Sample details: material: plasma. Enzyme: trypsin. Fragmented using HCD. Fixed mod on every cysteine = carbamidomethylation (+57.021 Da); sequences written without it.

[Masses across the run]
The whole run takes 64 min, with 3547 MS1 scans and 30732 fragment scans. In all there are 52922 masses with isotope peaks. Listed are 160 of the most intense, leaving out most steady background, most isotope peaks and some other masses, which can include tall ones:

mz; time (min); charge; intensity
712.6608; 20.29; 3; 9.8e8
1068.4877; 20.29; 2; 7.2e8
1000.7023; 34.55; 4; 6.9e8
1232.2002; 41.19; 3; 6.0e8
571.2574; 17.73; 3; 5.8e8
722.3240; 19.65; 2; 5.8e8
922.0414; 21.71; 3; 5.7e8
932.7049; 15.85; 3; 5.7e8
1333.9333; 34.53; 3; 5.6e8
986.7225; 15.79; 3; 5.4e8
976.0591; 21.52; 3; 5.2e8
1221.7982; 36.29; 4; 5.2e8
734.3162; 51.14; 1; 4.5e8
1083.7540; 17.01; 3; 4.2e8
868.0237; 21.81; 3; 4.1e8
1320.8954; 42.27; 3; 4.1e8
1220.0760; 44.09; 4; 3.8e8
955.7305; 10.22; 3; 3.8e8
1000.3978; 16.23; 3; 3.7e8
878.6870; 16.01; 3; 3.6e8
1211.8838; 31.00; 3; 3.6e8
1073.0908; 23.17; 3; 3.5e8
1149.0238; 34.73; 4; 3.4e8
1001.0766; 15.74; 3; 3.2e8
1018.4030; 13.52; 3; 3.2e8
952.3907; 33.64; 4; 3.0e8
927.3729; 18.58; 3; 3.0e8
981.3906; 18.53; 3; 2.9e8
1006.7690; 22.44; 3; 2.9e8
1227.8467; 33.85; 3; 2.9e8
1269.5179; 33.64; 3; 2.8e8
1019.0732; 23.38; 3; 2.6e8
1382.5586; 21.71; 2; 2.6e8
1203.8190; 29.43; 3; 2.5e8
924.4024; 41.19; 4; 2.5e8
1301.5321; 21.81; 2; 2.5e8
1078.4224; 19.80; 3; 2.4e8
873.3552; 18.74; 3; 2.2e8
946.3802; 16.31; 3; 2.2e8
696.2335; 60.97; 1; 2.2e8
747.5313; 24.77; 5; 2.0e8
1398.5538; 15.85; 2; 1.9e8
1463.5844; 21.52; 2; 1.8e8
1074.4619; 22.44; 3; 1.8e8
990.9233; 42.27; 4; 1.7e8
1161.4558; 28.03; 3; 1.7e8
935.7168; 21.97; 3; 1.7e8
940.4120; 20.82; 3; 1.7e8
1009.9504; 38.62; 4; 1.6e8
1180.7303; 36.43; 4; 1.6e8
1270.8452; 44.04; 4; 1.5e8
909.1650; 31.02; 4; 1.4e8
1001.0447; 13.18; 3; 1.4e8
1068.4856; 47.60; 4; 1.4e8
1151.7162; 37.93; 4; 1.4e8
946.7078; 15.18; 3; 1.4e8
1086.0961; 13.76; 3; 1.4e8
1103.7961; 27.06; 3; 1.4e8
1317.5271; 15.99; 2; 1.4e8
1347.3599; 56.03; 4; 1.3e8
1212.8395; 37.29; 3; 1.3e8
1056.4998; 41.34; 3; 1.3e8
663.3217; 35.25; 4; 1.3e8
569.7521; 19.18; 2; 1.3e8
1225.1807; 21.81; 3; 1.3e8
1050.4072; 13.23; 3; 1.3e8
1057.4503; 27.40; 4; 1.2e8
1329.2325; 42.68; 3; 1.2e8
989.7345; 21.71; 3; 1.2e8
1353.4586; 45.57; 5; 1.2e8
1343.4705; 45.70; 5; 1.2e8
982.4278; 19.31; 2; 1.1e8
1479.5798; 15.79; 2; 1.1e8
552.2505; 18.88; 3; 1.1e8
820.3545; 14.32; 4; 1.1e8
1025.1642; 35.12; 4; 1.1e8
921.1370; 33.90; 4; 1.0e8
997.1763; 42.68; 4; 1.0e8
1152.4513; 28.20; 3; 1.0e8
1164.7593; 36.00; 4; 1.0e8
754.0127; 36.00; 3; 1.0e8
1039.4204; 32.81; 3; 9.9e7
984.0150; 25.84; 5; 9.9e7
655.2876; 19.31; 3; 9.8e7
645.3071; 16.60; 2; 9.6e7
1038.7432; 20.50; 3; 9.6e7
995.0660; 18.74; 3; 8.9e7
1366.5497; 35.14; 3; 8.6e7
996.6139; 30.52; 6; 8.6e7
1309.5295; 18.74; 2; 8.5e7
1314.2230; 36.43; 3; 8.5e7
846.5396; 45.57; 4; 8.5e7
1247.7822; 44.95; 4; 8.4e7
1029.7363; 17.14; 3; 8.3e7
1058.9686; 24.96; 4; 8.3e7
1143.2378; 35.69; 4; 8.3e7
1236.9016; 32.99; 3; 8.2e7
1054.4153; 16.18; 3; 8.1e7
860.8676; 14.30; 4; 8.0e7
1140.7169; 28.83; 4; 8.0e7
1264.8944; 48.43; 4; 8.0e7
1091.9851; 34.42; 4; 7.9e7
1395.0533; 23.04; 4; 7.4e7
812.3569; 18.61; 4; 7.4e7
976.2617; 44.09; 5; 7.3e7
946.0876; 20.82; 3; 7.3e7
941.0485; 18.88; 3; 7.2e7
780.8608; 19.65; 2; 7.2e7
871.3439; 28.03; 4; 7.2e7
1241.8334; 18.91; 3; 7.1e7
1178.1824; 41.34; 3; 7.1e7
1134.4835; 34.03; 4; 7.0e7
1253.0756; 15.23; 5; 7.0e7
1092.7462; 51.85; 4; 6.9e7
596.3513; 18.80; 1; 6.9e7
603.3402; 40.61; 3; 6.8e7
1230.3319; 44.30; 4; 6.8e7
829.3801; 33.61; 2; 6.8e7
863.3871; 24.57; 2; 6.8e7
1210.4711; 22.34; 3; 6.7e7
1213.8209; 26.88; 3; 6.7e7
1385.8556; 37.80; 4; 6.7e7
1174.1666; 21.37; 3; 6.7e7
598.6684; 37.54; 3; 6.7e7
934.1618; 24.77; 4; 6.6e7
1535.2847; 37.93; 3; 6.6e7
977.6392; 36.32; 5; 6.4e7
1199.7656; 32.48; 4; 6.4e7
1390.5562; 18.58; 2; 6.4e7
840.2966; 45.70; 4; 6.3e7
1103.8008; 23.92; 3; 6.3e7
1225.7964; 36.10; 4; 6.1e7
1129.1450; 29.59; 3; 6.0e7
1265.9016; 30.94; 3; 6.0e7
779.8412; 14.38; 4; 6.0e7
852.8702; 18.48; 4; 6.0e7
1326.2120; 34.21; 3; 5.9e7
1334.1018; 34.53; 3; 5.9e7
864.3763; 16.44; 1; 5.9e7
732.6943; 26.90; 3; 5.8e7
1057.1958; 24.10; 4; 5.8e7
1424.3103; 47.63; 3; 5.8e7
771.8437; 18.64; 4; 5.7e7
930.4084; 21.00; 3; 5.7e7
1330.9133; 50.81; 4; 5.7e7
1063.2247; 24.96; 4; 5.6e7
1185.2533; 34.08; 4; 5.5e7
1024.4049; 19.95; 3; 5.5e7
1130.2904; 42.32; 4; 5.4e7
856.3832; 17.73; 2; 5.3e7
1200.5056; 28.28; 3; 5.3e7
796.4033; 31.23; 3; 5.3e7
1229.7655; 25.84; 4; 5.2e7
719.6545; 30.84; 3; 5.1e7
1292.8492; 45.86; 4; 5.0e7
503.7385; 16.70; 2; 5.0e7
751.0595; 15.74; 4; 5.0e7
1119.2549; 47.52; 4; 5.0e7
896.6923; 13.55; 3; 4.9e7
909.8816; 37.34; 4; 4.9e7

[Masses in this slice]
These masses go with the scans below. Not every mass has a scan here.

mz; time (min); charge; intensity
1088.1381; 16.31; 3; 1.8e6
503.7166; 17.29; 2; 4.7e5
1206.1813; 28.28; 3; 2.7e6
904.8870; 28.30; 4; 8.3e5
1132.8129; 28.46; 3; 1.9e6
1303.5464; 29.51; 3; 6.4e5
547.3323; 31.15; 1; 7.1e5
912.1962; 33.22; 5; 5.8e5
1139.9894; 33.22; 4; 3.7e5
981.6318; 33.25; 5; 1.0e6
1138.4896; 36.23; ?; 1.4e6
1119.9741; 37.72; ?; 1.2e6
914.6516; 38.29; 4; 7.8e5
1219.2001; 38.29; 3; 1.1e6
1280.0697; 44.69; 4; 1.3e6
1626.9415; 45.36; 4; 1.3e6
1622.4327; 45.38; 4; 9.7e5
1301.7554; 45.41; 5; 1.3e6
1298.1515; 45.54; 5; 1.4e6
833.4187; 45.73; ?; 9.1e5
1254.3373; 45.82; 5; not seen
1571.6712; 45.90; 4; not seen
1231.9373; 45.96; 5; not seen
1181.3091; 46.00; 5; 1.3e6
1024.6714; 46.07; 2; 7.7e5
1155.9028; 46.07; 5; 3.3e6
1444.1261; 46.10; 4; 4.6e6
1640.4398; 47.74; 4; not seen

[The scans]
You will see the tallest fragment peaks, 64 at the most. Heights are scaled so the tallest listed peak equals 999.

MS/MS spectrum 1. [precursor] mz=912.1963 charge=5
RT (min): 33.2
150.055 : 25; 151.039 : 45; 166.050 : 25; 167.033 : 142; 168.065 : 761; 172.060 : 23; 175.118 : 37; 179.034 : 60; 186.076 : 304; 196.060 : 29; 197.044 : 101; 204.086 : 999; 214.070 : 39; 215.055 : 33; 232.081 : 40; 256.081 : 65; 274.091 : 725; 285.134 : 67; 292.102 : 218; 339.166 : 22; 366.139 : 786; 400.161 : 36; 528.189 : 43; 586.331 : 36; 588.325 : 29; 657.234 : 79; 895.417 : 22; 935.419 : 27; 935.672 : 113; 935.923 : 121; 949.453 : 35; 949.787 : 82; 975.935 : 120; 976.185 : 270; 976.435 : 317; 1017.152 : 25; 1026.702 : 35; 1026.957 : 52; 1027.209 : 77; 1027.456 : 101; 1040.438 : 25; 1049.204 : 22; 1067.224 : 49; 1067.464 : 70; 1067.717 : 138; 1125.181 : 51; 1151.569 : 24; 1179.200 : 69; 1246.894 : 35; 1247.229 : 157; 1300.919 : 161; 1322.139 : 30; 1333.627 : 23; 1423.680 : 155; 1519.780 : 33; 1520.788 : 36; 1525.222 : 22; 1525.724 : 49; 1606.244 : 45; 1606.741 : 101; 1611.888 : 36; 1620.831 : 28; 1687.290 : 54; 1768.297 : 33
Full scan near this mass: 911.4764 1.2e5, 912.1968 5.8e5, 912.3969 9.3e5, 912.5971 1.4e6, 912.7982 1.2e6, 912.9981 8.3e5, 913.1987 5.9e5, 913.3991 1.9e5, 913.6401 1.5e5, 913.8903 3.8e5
Annotation: 168.065: HexNAc-2H2O, 175.118: y1, 186.076: HexNAc-H2O, 204.086: HexNAc, 274.091: NeuAc-H2O, 285.134: b2, 292.102: NeuAc, 366.139: HexHexNAc, 400.161: b3, 528.189: Hex2HexNAc, 588.325: y4, 657.234: HexHexNAcNeuAc, 935.419: b16 2+, 949.453: Y1 3+, 949.787: Y1 3+ isotope, 1017.152: Y2 3+, 1040.438: b9, 1125.181: Y4 3+, 1179.200: Y5 3+, 1322.139: Y0 2+, 1423.680: Y1 2+, 1525.222: Y2 2+, 1525.724: Y2 2+ isotope, 1606.244: Y3 2+, 1606.741: Y3 2+ isotope, 1768.297: Y5 2+
Best hit: FHDVSESTHWTPFLN(HexNAc4Hex5NeuAc1)ASVHYIR
Match confidence: high
Not ruled out: none

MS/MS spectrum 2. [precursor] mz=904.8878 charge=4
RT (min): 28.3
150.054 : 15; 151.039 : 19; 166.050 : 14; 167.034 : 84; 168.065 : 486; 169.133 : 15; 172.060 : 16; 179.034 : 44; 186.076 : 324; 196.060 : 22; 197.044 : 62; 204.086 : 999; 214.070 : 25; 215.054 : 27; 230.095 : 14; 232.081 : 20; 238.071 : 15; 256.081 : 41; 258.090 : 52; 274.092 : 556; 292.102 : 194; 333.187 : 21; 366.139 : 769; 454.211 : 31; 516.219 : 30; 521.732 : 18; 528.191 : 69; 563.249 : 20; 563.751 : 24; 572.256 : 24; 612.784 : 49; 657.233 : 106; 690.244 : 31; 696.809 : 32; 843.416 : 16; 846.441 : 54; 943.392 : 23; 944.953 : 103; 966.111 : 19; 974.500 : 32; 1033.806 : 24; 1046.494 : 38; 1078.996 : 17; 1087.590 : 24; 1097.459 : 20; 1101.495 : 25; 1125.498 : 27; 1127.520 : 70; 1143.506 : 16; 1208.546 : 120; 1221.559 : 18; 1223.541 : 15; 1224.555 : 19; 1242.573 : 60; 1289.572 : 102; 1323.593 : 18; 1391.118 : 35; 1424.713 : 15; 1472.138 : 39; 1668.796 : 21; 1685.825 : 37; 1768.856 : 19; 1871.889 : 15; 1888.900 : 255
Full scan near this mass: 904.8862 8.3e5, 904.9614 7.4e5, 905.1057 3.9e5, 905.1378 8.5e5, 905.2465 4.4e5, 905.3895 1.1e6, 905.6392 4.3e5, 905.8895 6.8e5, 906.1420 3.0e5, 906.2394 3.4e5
Annotation: 168.065: HexNAc-2H2O, 186.076: HexNAc-H2O, 204.086: HexNAc, 333.187: y3, 366.139: HexHexNAc, 528.191: Hex2HexNAc, 843.416: Y0 2+, 846.441: y8, 944.953: Y1 2+, 974.500: y9, 1046.494: Y2 2+, 1087.590: y10, 1127.520: Y3 2+, 1208.546: Y4 2+, 1223.541: b11-NH3, 1289.572: Y5 2+, 1424.713: y13, 1685.825: Y0, 1888.900: Y1
Best hit: FNSSYLQGTNQITGR plus an N-glycan near 1931 Da; its composition is open
Match confidence: high
Not ruled out: none

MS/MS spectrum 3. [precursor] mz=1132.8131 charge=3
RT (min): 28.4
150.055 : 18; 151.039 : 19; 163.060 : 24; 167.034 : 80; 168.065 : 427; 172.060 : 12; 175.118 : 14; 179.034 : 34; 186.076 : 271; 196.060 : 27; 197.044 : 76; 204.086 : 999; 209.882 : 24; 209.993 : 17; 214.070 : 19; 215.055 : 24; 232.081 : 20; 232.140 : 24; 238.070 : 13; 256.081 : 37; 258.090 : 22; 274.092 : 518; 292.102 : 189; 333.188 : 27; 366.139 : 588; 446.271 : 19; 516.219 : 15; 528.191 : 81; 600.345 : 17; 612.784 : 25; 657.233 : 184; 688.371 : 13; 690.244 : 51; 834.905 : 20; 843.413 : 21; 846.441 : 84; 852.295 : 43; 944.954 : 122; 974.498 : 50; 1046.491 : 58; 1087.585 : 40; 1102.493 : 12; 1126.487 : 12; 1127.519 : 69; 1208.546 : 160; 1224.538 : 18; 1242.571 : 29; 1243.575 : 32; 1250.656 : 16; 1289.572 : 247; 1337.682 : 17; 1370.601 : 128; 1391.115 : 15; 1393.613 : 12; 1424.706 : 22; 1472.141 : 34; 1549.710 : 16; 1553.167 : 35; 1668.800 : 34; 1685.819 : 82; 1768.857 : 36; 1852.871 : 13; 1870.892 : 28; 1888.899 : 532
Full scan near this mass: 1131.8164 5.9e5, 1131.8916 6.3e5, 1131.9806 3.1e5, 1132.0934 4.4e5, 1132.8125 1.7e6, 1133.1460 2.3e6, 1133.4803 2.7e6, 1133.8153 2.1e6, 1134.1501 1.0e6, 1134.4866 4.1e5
Annotation: 168.065: HexNAc-2H2O, 175.118: y1, 186.076: HexNAc-H2O, 204.086: HexNAc, 232.140: y2, 274.092: NeuAc-H2O, 292.102: NeuAc, 333.188: y3, 366.139: HexHexNAc, 446.271: y4, 528.191: Hex2HexNAc, 657.233: HexHexNAcNeuAc, 688.371: y6, 843.413: Y0 2+, 846.441: y8, 944.954: Y1 2+, 974.498: y9, 1046.491: Y2 2+, 1087.585: y10, 1127.519: Y3 2+, 1208.546: Y4 2+, 1250.656: y11, 1289.572: Y5 2+, 1337.682: y12, 1424.706: y13, 1685.819: Y0, 1888.899: Y1
Best hit: FN(HexNAc3Hex5NeuAc1)SSYLQGTNQITGR
Match confidence: high
Not ruled out: none

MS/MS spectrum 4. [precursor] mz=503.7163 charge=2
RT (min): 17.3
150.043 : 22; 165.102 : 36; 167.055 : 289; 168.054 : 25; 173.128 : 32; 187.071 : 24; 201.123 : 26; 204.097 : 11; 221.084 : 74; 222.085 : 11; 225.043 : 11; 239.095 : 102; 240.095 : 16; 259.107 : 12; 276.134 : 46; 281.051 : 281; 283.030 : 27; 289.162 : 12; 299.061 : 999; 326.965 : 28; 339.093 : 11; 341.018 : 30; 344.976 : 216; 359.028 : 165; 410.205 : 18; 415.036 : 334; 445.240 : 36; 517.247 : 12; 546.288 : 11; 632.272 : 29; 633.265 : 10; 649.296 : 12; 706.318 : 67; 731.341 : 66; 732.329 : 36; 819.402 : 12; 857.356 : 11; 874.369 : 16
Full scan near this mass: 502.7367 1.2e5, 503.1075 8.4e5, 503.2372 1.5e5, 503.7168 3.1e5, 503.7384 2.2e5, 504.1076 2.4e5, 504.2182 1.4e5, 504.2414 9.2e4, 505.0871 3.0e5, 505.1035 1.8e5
Annotation: 173.128: a2, 187.071: y2-NH3, 201.123: b2, 204.097: y2, 857.356: b9-NH3, 874.369: b9
Best hit: SLGPNSCSAN
Match confidence: moderate
Not ruled out: none

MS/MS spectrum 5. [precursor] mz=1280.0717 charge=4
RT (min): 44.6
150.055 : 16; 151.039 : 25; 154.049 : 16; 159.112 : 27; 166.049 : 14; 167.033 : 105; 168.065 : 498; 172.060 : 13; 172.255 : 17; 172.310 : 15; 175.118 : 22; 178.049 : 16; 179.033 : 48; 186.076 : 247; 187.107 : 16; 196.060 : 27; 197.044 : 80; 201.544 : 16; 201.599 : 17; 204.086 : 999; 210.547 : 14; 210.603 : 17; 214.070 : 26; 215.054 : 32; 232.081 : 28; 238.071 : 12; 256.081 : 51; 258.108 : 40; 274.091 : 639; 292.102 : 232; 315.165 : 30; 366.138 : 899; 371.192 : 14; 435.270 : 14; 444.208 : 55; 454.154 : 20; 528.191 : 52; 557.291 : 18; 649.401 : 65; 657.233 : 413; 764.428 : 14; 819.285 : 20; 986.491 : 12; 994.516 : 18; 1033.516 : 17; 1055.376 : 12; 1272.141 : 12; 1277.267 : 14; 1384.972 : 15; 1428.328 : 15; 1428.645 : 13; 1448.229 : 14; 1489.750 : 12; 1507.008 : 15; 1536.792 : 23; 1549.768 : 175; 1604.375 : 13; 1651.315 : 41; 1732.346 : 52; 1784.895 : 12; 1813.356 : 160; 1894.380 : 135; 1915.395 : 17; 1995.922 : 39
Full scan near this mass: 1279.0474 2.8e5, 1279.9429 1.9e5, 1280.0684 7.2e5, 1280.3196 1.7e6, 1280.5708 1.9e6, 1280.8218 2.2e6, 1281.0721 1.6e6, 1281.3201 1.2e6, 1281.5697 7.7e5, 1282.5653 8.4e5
Annotation: 159.112: a2, 168.065: HexNAc-2H2O, 175.118: y1, 186.076: HexNAc-H2O, 187.107: b2, 204.086: HexNAc, 258.108: internal QE, 274.091: NeuAc-H2O, 292.102: NeuAc, 315.165: b3, 366.138: HexHexNAc, 371.192: internal QEI, 435.270: y3, 444.208: b4, 528.191: Hex2HexNAc, 557.291: b5, 649.401: y5, 657.233: HexHexNAcNeuAc, 764.428: y6, 986.491: b9-H2O, 994.516: y8, 1033.516: Y1 3+, 1448.229: Y0 2+, 1549.768: Y1 2+, 1651.315: Y2 2+, 1732.346: Y3 2+, 1813.356: Y4 2+, 1894.380: Y5 2+
Best hit: SVQEIQATFFYFTPNKTEDTIFLR carrying about 2222 Da of N-glycan of unsettled composition
Match confidence: high
Not ruled out: none

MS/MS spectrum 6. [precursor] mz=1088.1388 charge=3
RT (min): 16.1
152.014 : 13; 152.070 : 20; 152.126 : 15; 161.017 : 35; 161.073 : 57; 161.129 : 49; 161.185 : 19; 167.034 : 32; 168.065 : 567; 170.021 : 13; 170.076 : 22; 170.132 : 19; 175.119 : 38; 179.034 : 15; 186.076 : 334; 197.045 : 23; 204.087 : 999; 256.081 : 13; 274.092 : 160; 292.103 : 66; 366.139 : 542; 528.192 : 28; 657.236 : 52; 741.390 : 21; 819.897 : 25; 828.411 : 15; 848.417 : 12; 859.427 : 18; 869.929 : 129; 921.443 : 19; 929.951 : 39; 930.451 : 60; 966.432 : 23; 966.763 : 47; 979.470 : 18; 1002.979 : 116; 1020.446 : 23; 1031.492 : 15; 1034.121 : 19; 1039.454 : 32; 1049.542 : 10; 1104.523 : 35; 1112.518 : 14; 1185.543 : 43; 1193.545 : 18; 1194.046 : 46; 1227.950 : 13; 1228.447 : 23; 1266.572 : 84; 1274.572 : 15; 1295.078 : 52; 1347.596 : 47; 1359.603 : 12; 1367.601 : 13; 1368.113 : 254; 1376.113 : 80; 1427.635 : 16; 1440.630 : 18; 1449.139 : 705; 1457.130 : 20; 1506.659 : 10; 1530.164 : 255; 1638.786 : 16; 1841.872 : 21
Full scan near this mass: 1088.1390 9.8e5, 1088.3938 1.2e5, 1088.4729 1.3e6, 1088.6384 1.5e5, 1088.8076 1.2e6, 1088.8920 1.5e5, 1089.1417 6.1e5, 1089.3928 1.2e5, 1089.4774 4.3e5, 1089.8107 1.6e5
Annotation: -
Best hit: unidentified

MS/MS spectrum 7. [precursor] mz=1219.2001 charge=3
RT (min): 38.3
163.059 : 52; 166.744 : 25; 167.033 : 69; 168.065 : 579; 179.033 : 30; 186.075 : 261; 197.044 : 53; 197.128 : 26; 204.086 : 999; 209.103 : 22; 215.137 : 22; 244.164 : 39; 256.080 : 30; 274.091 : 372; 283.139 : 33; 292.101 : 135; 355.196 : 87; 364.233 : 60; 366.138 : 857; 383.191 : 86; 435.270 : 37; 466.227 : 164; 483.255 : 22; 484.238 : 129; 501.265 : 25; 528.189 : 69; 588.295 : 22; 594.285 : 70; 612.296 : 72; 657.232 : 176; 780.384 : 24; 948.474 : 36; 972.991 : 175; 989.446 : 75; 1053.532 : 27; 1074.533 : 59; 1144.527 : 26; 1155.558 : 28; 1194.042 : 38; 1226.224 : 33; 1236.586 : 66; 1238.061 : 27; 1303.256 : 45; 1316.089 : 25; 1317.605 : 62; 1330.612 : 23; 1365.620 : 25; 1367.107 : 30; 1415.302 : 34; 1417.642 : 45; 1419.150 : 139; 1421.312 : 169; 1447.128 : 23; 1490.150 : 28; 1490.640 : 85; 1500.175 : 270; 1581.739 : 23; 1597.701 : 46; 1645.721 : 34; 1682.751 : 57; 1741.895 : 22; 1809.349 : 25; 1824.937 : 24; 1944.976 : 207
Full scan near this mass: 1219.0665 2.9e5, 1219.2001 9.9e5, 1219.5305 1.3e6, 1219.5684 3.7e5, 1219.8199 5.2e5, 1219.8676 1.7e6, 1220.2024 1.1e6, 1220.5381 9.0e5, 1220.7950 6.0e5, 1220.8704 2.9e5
Annotation: 168.065: HexNAc-2H2O, 186.075: HexNAc-H2O, 204.086: HexNAc, 209.103: internal HA, 274.091: NeuAc-H2O, 292.101: NeuAc, 364.233: b3, 366.138: HexHexNAc, 435.270: b4, 483.255: y8 2+, 528.189: Hex2HexNAc, 657.232: HexHexNAcNeuAc, 948.474: y8-NH3, 972.991: Y1 2+, 1074.533: Y2 2+, 1155.558: Y3 2+, 1236.586: Y4 2+, 1317.605: Y5 2+, 1741.895: Y0, 1944.976: Y1
Best hit: LLHALGGDDFLGMLN(HexNAc4Hex5NeuAc1)R
Match confidence: high
Not ruled out: none

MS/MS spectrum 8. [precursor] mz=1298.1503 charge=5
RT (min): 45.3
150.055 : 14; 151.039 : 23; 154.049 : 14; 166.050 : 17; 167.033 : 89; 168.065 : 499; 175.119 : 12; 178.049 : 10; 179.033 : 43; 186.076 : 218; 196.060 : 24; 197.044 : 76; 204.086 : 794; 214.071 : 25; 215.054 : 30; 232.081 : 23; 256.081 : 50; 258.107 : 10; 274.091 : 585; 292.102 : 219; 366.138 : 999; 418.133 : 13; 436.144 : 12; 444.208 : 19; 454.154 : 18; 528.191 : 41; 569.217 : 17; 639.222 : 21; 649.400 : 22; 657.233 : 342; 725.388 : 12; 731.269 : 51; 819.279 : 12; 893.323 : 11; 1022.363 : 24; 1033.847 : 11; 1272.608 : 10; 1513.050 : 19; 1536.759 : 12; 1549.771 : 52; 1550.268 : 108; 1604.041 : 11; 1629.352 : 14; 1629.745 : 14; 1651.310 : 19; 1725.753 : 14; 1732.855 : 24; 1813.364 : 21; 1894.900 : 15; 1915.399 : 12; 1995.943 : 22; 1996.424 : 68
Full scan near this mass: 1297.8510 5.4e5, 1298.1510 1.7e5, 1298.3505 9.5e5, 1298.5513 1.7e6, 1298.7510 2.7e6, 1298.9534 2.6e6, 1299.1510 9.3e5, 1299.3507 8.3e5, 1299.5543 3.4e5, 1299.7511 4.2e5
Annotation: -
Best hit: unidentified

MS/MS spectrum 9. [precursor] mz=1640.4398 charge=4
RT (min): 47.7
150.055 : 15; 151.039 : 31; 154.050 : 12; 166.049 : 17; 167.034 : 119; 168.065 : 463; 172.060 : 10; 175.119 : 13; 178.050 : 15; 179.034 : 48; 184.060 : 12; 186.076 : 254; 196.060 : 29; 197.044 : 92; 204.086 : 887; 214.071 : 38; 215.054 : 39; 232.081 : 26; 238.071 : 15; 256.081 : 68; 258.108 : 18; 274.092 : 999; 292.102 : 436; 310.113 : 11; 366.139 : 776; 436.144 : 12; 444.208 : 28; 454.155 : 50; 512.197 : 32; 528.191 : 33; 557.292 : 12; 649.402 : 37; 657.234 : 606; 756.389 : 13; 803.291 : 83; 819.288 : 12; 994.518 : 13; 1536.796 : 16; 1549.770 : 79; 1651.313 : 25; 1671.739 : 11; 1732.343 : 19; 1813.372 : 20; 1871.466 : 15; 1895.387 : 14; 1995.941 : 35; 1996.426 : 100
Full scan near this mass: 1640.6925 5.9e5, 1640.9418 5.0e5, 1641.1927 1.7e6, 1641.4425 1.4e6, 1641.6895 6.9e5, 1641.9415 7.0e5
Annotation: 168.065: HexNAc-2H2O, 175.119: y1, 186.076: HexNAc-H2O, 204.086: HexNAc, 258.108: internal QE, 274.092: NeuAc-H2O, 292.102: NeuAc, 366.139: HexHexNAc, 444.208: b4, 512.197: HexHexNAcFuc, 528.191: Hex2HexNAc, 557.292: b5, 649.402: y5, 657.234: HexHexNAcNeuAc, 756.389: b7, 994.518: y8, 1549.770: Y1 2+, 1651.313: Y2 2+, 1732.343: Y3 2+, 1813.372: Y4 2+
Best hit: SVQEIQATFFYFTPN(HexNAc6Hex7Fuc1NeuAc4)KTEDTIFLR
Match confidence: high
Not ruled out: none

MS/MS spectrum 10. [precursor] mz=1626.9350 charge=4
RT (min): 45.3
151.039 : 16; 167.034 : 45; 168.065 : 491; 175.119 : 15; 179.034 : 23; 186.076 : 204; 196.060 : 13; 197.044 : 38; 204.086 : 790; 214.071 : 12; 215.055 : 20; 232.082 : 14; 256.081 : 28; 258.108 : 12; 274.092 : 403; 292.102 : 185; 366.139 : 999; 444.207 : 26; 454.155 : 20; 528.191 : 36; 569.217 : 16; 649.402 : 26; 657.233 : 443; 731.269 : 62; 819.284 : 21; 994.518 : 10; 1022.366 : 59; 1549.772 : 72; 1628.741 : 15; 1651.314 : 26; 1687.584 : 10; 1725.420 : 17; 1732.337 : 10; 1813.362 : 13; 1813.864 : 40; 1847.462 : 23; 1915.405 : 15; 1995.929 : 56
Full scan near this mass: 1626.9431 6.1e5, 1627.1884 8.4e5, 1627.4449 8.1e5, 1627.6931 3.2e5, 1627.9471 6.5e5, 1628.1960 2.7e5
Annotation: -
Best hit: no peptide assigned

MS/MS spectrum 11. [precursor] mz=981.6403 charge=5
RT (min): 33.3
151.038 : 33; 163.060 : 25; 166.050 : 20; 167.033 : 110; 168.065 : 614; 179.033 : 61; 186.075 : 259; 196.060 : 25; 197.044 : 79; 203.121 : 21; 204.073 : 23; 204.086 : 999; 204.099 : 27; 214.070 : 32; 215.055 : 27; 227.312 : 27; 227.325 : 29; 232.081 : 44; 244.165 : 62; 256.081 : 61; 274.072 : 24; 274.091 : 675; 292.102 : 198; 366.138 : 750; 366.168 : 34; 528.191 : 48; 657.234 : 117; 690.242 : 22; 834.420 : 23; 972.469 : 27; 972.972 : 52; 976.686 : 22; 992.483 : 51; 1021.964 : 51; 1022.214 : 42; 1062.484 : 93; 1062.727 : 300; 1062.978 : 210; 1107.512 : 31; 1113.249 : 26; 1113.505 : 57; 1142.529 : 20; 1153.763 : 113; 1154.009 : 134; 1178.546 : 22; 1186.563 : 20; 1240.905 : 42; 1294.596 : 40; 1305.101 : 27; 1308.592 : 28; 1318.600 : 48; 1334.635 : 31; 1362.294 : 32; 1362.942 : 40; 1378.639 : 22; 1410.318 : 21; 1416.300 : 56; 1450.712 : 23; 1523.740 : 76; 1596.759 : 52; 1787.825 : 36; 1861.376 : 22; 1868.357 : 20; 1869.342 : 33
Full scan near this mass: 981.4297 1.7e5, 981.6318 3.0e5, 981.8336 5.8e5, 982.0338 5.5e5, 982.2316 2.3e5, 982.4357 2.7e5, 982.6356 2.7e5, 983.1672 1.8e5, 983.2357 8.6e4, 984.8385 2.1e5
Annotation: -
Best hit: none found

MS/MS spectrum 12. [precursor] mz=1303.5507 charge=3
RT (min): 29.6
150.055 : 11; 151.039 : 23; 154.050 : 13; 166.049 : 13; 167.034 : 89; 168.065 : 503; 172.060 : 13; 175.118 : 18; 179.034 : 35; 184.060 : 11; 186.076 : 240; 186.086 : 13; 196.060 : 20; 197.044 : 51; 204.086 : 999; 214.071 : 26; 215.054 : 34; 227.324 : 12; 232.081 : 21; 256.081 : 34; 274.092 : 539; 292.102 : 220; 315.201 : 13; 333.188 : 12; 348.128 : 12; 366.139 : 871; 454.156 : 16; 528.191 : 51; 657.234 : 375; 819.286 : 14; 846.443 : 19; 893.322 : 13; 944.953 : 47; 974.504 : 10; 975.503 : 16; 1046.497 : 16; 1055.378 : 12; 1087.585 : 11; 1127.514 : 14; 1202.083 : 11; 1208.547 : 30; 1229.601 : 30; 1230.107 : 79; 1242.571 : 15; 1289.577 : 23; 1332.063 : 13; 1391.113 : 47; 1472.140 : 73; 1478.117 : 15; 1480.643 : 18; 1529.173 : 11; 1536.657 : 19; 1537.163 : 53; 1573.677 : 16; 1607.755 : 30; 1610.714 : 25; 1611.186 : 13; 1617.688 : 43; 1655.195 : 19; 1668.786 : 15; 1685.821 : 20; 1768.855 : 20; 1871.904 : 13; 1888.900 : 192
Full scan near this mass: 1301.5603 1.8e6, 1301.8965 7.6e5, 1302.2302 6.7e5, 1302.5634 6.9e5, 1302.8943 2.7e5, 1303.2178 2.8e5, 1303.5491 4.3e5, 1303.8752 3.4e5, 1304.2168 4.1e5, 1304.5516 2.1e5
Annotation: 168.065: HexNAc-2H2O, 175.118: y1, 186.076: HexNAc-H2O, 186.086: internal QG, 204.086: HexNAc, 333.188: y3, 366.139: HexHexNAc, 528.191: Hex2HexNAc, 846.443: y8, 944.953: Y1 2+, 974.504: y9, 1046.497: Y2 2+, 1087.585: y10, 1127.514: Y3 2+, 1208.547: Y4 2+, 1289.577: Y5 2+, 1685.821: Y0, 1888.900: Y1
Best hit: FNSSYLQGTNQITGR, glycosylated (about 2223 Da of glycan, composition uncertain)
Match confidence: high
Not ruled out: none

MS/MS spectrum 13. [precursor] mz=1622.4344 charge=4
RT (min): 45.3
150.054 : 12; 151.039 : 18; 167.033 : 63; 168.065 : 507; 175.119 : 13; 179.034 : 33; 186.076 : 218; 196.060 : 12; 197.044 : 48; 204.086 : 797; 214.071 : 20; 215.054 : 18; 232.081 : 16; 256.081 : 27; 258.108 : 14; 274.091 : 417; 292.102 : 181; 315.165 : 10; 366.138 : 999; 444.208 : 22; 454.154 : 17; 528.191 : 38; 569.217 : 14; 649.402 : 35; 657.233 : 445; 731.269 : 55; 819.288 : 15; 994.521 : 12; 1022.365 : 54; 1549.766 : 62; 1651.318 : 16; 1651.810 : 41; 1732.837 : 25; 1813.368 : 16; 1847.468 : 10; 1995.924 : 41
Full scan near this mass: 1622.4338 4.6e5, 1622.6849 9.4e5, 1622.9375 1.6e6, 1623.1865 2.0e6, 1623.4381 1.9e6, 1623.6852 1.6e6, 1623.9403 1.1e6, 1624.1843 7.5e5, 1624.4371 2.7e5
Annotation: 168.065: HexNAc-2H2O, 175.119: y1, 186.076: HexNAc-H2O, 204.086: HexNAc, 258.108: internal QE, 274.091: NeuAc-H2O, 292.102: NeuAc, 315.165: b3, 366.138: HexHexNAc, 444.208: b4, 528.191: Hex2HexNAc, 649.402: y5, 657.233: HexHexNAcNeuAc, 994.521: y8, 1549.766: Y1 2+, 1651.318: Y2 2+, 1651.810: Y2 2+ isotope, 1813.368: Y4 2+
Best hit: SVQEIQATFFYFTPNKTEDTIFLR carrying about 3591 Da of N-glycan of unsettled composition
Match confidence: high
Not ruled out: none

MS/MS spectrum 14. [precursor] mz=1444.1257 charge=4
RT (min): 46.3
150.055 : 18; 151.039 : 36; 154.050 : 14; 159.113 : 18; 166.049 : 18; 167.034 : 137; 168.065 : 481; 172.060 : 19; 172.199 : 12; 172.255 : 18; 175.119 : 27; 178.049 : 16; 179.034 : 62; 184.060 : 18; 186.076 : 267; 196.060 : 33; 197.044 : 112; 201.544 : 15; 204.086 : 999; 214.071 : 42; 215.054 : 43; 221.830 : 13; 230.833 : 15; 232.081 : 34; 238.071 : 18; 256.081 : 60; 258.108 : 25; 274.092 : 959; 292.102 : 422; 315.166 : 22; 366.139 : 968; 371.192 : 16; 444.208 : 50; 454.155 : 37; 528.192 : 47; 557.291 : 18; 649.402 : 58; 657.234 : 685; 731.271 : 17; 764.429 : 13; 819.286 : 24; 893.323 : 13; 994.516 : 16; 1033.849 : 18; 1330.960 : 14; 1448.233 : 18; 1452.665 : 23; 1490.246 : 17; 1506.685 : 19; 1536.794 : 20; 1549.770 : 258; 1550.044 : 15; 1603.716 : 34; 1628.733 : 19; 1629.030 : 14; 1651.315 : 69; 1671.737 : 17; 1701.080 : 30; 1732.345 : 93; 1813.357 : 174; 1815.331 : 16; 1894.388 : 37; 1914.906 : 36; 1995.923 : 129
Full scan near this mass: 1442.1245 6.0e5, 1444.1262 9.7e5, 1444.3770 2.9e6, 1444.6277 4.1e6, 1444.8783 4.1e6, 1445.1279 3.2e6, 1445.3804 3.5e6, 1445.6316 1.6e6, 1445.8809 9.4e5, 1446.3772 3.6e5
Annotation: 159.113: a2, 168.065: HexNAc-2H2O, 175.119: y1, 186.076: HexNAc-H2O, 204.086: HexNAc, 258.108: internal QE, 274.092: NeuAc-H2O, 292.102: NeuAc, 315.166: b3, 366.139: HexHexNAc, 371.192: internal QEI, 444.208: b4, 528.192: Hex2HexNAc, 557.291: b5, 649.402: y5, 657.234: HexHexNAcNeuAc, 764.429: y6, 994.516: y8, 1448.233: Y0 2+, 1549.770: Y1 2+, 1651.315: Y2 2+, 1732.345: Y3 2+, 1813.357: Y4 2+, 1894.388: Y5 2+
Best hit: SVQEIQATFFYFTPNKTEDTIFLR plus an N-glycan near 2878 Da; its composition is open
Match confidence: high
Not ruled out: none

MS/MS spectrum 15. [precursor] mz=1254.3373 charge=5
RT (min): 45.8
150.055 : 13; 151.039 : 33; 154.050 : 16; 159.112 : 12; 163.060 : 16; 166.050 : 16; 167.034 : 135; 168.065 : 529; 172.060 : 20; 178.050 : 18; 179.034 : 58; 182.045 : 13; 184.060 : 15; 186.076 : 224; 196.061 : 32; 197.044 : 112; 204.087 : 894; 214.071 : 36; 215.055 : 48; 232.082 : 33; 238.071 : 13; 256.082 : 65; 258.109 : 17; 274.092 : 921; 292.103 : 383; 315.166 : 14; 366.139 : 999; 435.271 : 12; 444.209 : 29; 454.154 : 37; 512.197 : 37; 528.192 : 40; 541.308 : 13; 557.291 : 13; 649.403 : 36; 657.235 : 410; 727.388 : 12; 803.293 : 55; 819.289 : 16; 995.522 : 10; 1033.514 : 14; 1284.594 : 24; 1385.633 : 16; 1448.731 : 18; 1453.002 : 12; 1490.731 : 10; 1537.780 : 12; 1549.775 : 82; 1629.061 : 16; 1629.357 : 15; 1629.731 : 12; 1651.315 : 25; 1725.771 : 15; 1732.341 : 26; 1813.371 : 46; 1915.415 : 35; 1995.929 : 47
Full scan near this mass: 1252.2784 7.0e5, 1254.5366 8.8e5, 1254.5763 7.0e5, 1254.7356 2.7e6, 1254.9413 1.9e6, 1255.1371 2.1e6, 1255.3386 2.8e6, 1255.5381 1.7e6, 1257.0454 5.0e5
Annotation: 159.112: a2, 168.065: HexNAc-2H2O, 186.076: HexNAc-H2O, 204.087: HexNAc, 258.109: internal QE, 274.092: NeuAc-H2O, 292.103: NeuAc, 315.166: b3, 366.139: HexHexNAc, 435.271: y3, 444.209: b4, 512.197: HexHexNAcFuc, 528.192: Hex2HexNAc, 557.291: b5, 649.403: y5, 657.235: HexHexNAcNeuAc, 1033.514: Y1 3+, 1549.775: Y1 2+, 1651.315: Y2 2+, 1732.341: Y3 2+, 1813.371: Y4 2+
Best hit: SVQEIQATFFYFTPN(HexNAc6Hex7Fuc1NeuAc3)KTEDTIFLR
Match confidence: high
Not ruled out: none

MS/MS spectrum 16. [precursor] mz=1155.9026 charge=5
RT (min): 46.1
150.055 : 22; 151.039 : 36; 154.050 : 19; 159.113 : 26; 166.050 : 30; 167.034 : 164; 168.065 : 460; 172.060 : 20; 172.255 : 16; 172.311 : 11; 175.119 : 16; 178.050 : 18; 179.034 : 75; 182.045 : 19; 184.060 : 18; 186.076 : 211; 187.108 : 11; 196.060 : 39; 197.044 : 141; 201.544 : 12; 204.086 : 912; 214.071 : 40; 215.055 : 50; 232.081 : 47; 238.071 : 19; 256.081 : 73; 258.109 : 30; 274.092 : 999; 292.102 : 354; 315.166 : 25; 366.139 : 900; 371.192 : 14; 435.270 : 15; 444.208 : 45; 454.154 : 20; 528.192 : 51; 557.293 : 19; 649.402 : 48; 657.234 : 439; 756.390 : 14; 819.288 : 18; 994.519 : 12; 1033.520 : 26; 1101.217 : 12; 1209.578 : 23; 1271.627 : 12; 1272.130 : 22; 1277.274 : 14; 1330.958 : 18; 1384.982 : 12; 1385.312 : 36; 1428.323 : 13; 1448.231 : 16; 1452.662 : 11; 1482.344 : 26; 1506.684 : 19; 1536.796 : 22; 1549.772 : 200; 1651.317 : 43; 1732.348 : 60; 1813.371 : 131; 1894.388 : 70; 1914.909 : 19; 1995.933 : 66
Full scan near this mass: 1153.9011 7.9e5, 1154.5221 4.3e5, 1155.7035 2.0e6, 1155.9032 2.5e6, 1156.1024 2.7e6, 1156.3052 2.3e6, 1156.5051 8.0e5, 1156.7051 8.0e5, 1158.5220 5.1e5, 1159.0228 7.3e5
Annotation: 159.113: a2, 168.065: HexNAc-2H2O, 175.119: y1, 186.076: HexNAc-H2O, 187.108: b2, 204.086: HexNAc, 258.109: internal QE, 315.166: b3, 366.139: HexHexNAc, 371.192: internal QEI, 435.270: y3, 444.208: b4, 528.192: Hex2HexNAc, 557.293: b5, 649.402: y5, 756.390: b7, 994.519: y8, 1033.520: Y1 3+, 1101.217: Y2 3+, 1448.231: Y0 2+, 1549.772: Y1 2+, 1651.317: Y2 2+, 1732.348: Y3 2+, 1813.371: Y4 2+, 1894.388: Y5 2+
Best hit: SVQEIQATFFYFTPNKTEDTIFLR with an N-glycan of about 2880 Da, composition not settled
Match confidence: high
Not ruled out: none

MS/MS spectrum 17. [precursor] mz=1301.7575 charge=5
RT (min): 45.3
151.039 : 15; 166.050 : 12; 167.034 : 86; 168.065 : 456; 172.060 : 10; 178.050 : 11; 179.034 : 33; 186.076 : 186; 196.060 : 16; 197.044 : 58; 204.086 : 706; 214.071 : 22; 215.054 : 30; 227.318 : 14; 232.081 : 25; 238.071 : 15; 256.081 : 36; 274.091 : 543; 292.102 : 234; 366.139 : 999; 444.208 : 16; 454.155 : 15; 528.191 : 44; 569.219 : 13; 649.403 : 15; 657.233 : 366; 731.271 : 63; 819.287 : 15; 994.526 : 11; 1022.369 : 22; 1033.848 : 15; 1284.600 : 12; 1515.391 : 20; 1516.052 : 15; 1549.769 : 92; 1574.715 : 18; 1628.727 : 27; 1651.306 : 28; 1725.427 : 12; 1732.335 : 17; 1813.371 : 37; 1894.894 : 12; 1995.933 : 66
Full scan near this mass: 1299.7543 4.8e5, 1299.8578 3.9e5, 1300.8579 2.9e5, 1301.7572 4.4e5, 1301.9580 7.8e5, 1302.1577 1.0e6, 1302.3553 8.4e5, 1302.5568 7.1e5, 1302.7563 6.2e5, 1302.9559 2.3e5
Annotation: -
Best hit: no reliable match

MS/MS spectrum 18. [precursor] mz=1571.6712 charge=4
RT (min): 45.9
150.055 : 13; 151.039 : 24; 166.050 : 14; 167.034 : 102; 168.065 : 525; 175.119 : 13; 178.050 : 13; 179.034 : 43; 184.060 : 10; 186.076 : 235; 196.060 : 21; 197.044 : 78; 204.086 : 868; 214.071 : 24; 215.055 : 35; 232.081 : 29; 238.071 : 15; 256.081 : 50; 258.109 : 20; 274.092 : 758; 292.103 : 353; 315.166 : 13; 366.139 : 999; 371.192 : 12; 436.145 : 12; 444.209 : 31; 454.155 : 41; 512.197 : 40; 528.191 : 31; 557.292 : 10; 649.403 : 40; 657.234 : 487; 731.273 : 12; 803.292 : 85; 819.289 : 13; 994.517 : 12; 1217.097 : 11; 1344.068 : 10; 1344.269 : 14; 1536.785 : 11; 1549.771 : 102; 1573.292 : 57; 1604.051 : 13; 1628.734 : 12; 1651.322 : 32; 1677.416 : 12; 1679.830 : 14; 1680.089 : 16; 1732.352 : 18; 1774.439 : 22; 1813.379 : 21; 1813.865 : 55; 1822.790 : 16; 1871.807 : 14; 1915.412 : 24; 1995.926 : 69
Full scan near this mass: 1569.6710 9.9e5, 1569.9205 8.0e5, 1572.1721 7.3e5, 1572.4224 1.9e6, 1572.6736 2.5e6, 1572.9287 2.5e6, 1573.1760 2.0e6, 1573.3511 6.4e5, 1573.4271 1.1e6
Annotation: 168.065: HexNAc-2H2O, 175.119: y1, 186.076: HexNAc-H2O, 204.086: HexNAc, 258.109: internal QE, 274.092: NeuAc-H2O, 292.103: NeuAc, 315.166: b3, 366.139: HexHexNAc, 371.192: internal QEI, 444.209: b4, 528.191: Hex2HexNAc, 557.292: b5, 649.403: y5, 657.234: HexHexNAcNeuAc, 994.517: y8, 1549.771: Y1 2+, 1651.322: Y2 2+
Best hit: SVQEIQATFFYFTPNKTEDTIFLR with an N-glycan of about 3388 Da, composition not settled
Match confidence: high
Not ruled out: none

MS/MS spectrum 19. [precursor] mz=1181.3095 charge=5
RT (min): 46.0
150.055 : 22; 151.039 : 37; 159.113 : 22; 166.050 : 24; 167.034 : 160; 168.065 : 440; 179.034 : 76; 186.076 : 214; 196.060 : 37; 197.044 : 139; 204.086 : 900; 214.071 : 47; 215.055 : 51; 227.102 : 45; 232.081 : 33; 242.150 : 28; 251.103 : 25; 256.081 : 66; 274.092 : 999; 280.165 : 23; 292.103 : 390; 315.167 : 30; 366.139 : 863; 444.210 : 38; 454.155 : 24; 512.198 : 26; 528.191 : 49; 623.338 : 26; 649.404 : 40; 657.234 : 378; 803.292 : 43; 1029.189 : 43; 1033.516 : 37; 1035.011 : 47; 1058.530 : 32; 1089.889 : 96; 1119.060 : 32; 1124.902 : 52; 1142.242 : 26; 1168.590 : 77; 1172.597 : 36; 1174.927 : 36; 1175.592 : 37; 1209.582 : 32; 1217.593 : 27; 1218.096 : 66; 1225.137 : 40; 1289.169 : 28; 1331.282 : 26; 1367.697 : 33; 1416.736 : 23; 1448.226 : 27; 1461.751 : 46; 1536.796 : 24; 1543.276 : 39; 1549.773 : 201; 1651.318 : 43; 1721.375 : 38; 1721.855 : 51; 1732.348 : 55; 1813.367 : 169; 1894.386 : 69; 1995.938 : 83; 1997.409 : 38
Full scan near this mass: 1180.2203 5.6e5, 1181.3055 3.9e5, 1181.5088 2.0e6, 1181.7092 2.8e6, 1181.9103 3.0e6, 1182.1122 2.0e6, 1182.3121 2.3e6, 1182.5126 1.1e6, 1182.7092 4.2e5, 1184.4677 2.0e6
Annotation: -
Best hit: no confident match

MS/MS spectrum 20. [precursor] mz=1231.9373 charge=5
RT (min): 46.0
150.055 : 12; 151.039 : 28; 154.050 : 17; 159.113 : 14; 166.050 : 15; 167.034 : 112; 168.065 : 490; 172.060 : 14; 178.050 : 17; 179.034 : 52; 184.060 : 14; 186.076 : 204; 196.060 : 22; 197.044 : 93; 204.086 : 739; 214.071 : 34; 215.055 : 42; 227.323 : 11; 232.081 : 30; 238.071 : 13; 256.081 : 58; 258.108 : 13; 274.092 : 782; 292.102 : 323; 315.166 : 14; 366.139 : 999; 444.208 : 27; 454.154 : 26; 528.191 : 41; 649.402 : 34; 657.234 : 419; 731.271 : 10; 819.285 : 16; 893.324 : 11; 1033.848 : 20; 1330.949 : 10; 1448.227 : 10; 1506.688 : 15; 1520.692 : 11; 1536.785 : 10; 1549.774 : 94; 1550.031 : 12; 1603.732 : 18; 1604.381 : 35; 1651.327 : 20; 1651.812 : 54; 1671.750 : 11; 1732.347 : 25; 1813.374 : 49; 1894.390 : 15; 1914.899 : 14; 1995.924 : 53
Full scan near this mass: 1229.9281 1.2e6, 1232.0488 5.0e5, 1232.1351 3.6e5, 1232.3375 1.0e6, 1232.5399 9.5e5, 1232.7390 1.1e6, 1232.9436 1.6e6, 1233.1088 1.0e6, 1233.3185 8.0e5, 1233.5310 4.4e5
Annotation: -
Best hit: unknown

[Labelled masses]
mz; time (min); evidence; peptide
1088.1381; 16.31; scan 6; unassigned
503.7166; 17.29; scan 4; SLGPNSCSAN (uncertain)
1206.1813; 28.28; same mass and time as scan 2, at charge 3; FNSSYLQGTNQITGR, glycosylated (about 1931 Da of glycan, composition uncertain)
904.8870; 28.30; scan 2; FNSSYLQGTNQITGR, glycosylated (about 1931 Da of glycan, composition uncertain)
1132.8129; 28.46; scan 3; FN(HexNAc3Hex5NeuAc1)SSYLQGTNQITGR
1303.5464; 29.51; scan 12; FNSSYLQGTNQITGR carrying about 2223 Da of N-glycan of unsettled composition
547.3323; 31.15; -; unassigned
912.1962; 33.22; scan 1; FHDVSESTHWTPFLN(HexNAc4Hex5NeuAc1)ASVHYIR
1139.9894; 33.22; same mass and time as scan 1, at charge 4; FHDVSESTHWTPFLN(HexNAc4Hex5NeuAc1)ASVHYIR
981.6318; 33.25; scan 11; unassigned
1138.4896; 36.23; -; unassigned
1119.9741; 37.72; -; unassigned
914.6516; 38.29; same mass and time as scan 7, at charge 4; LLHALGGDDFLGMLN(HexNAc4Hex5NeuAc1)R
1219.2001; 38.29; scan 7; LLHALGGDDFLGMLN(HexNAc4Hex5NeuAc1)R
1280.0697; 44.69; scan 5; SVQEIQATFFYFTPNKTEDTIFLR plus an N-glycan near 2222 Da; its composition is open
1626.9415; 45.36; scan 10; unassigned
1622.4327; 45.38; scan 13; SVQEIQATFFYFTPNKTEDTIFLR with an N-glycan of about 3591 Da, composition not settled
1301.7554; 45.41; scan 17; unassigned
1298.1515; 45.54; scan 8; unassigned
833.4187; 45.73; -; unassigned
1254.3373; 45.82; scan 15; SVQEIQATFFYFTPN(HexNAc6Hex7Fuc1NeuAc3)KTEDTIFLR
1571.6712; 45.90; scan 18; SVQEIQATFFYFTPNKTEDTIFLR, glycosylated (about 3388 Da of glycan, composition uncertain)
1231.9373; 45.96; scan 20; unassigned
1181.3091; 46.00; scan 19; unassigned
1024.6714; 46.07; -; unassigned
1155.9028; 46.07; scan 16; SVQEIQATFFYFTPNKTEDTIFLR with an N-glycan of about 2880 Da, composition not settled
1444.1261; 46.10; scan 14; SVQEIQATFFYFTPNKTEDTIFLR plus an N-glycan near 2878 Da; its composition is open
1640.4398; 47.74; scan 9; SVQEIQATFFYFTPN(HexNAc6Hex7Fuc1NeuAc4)KTEDTIFLR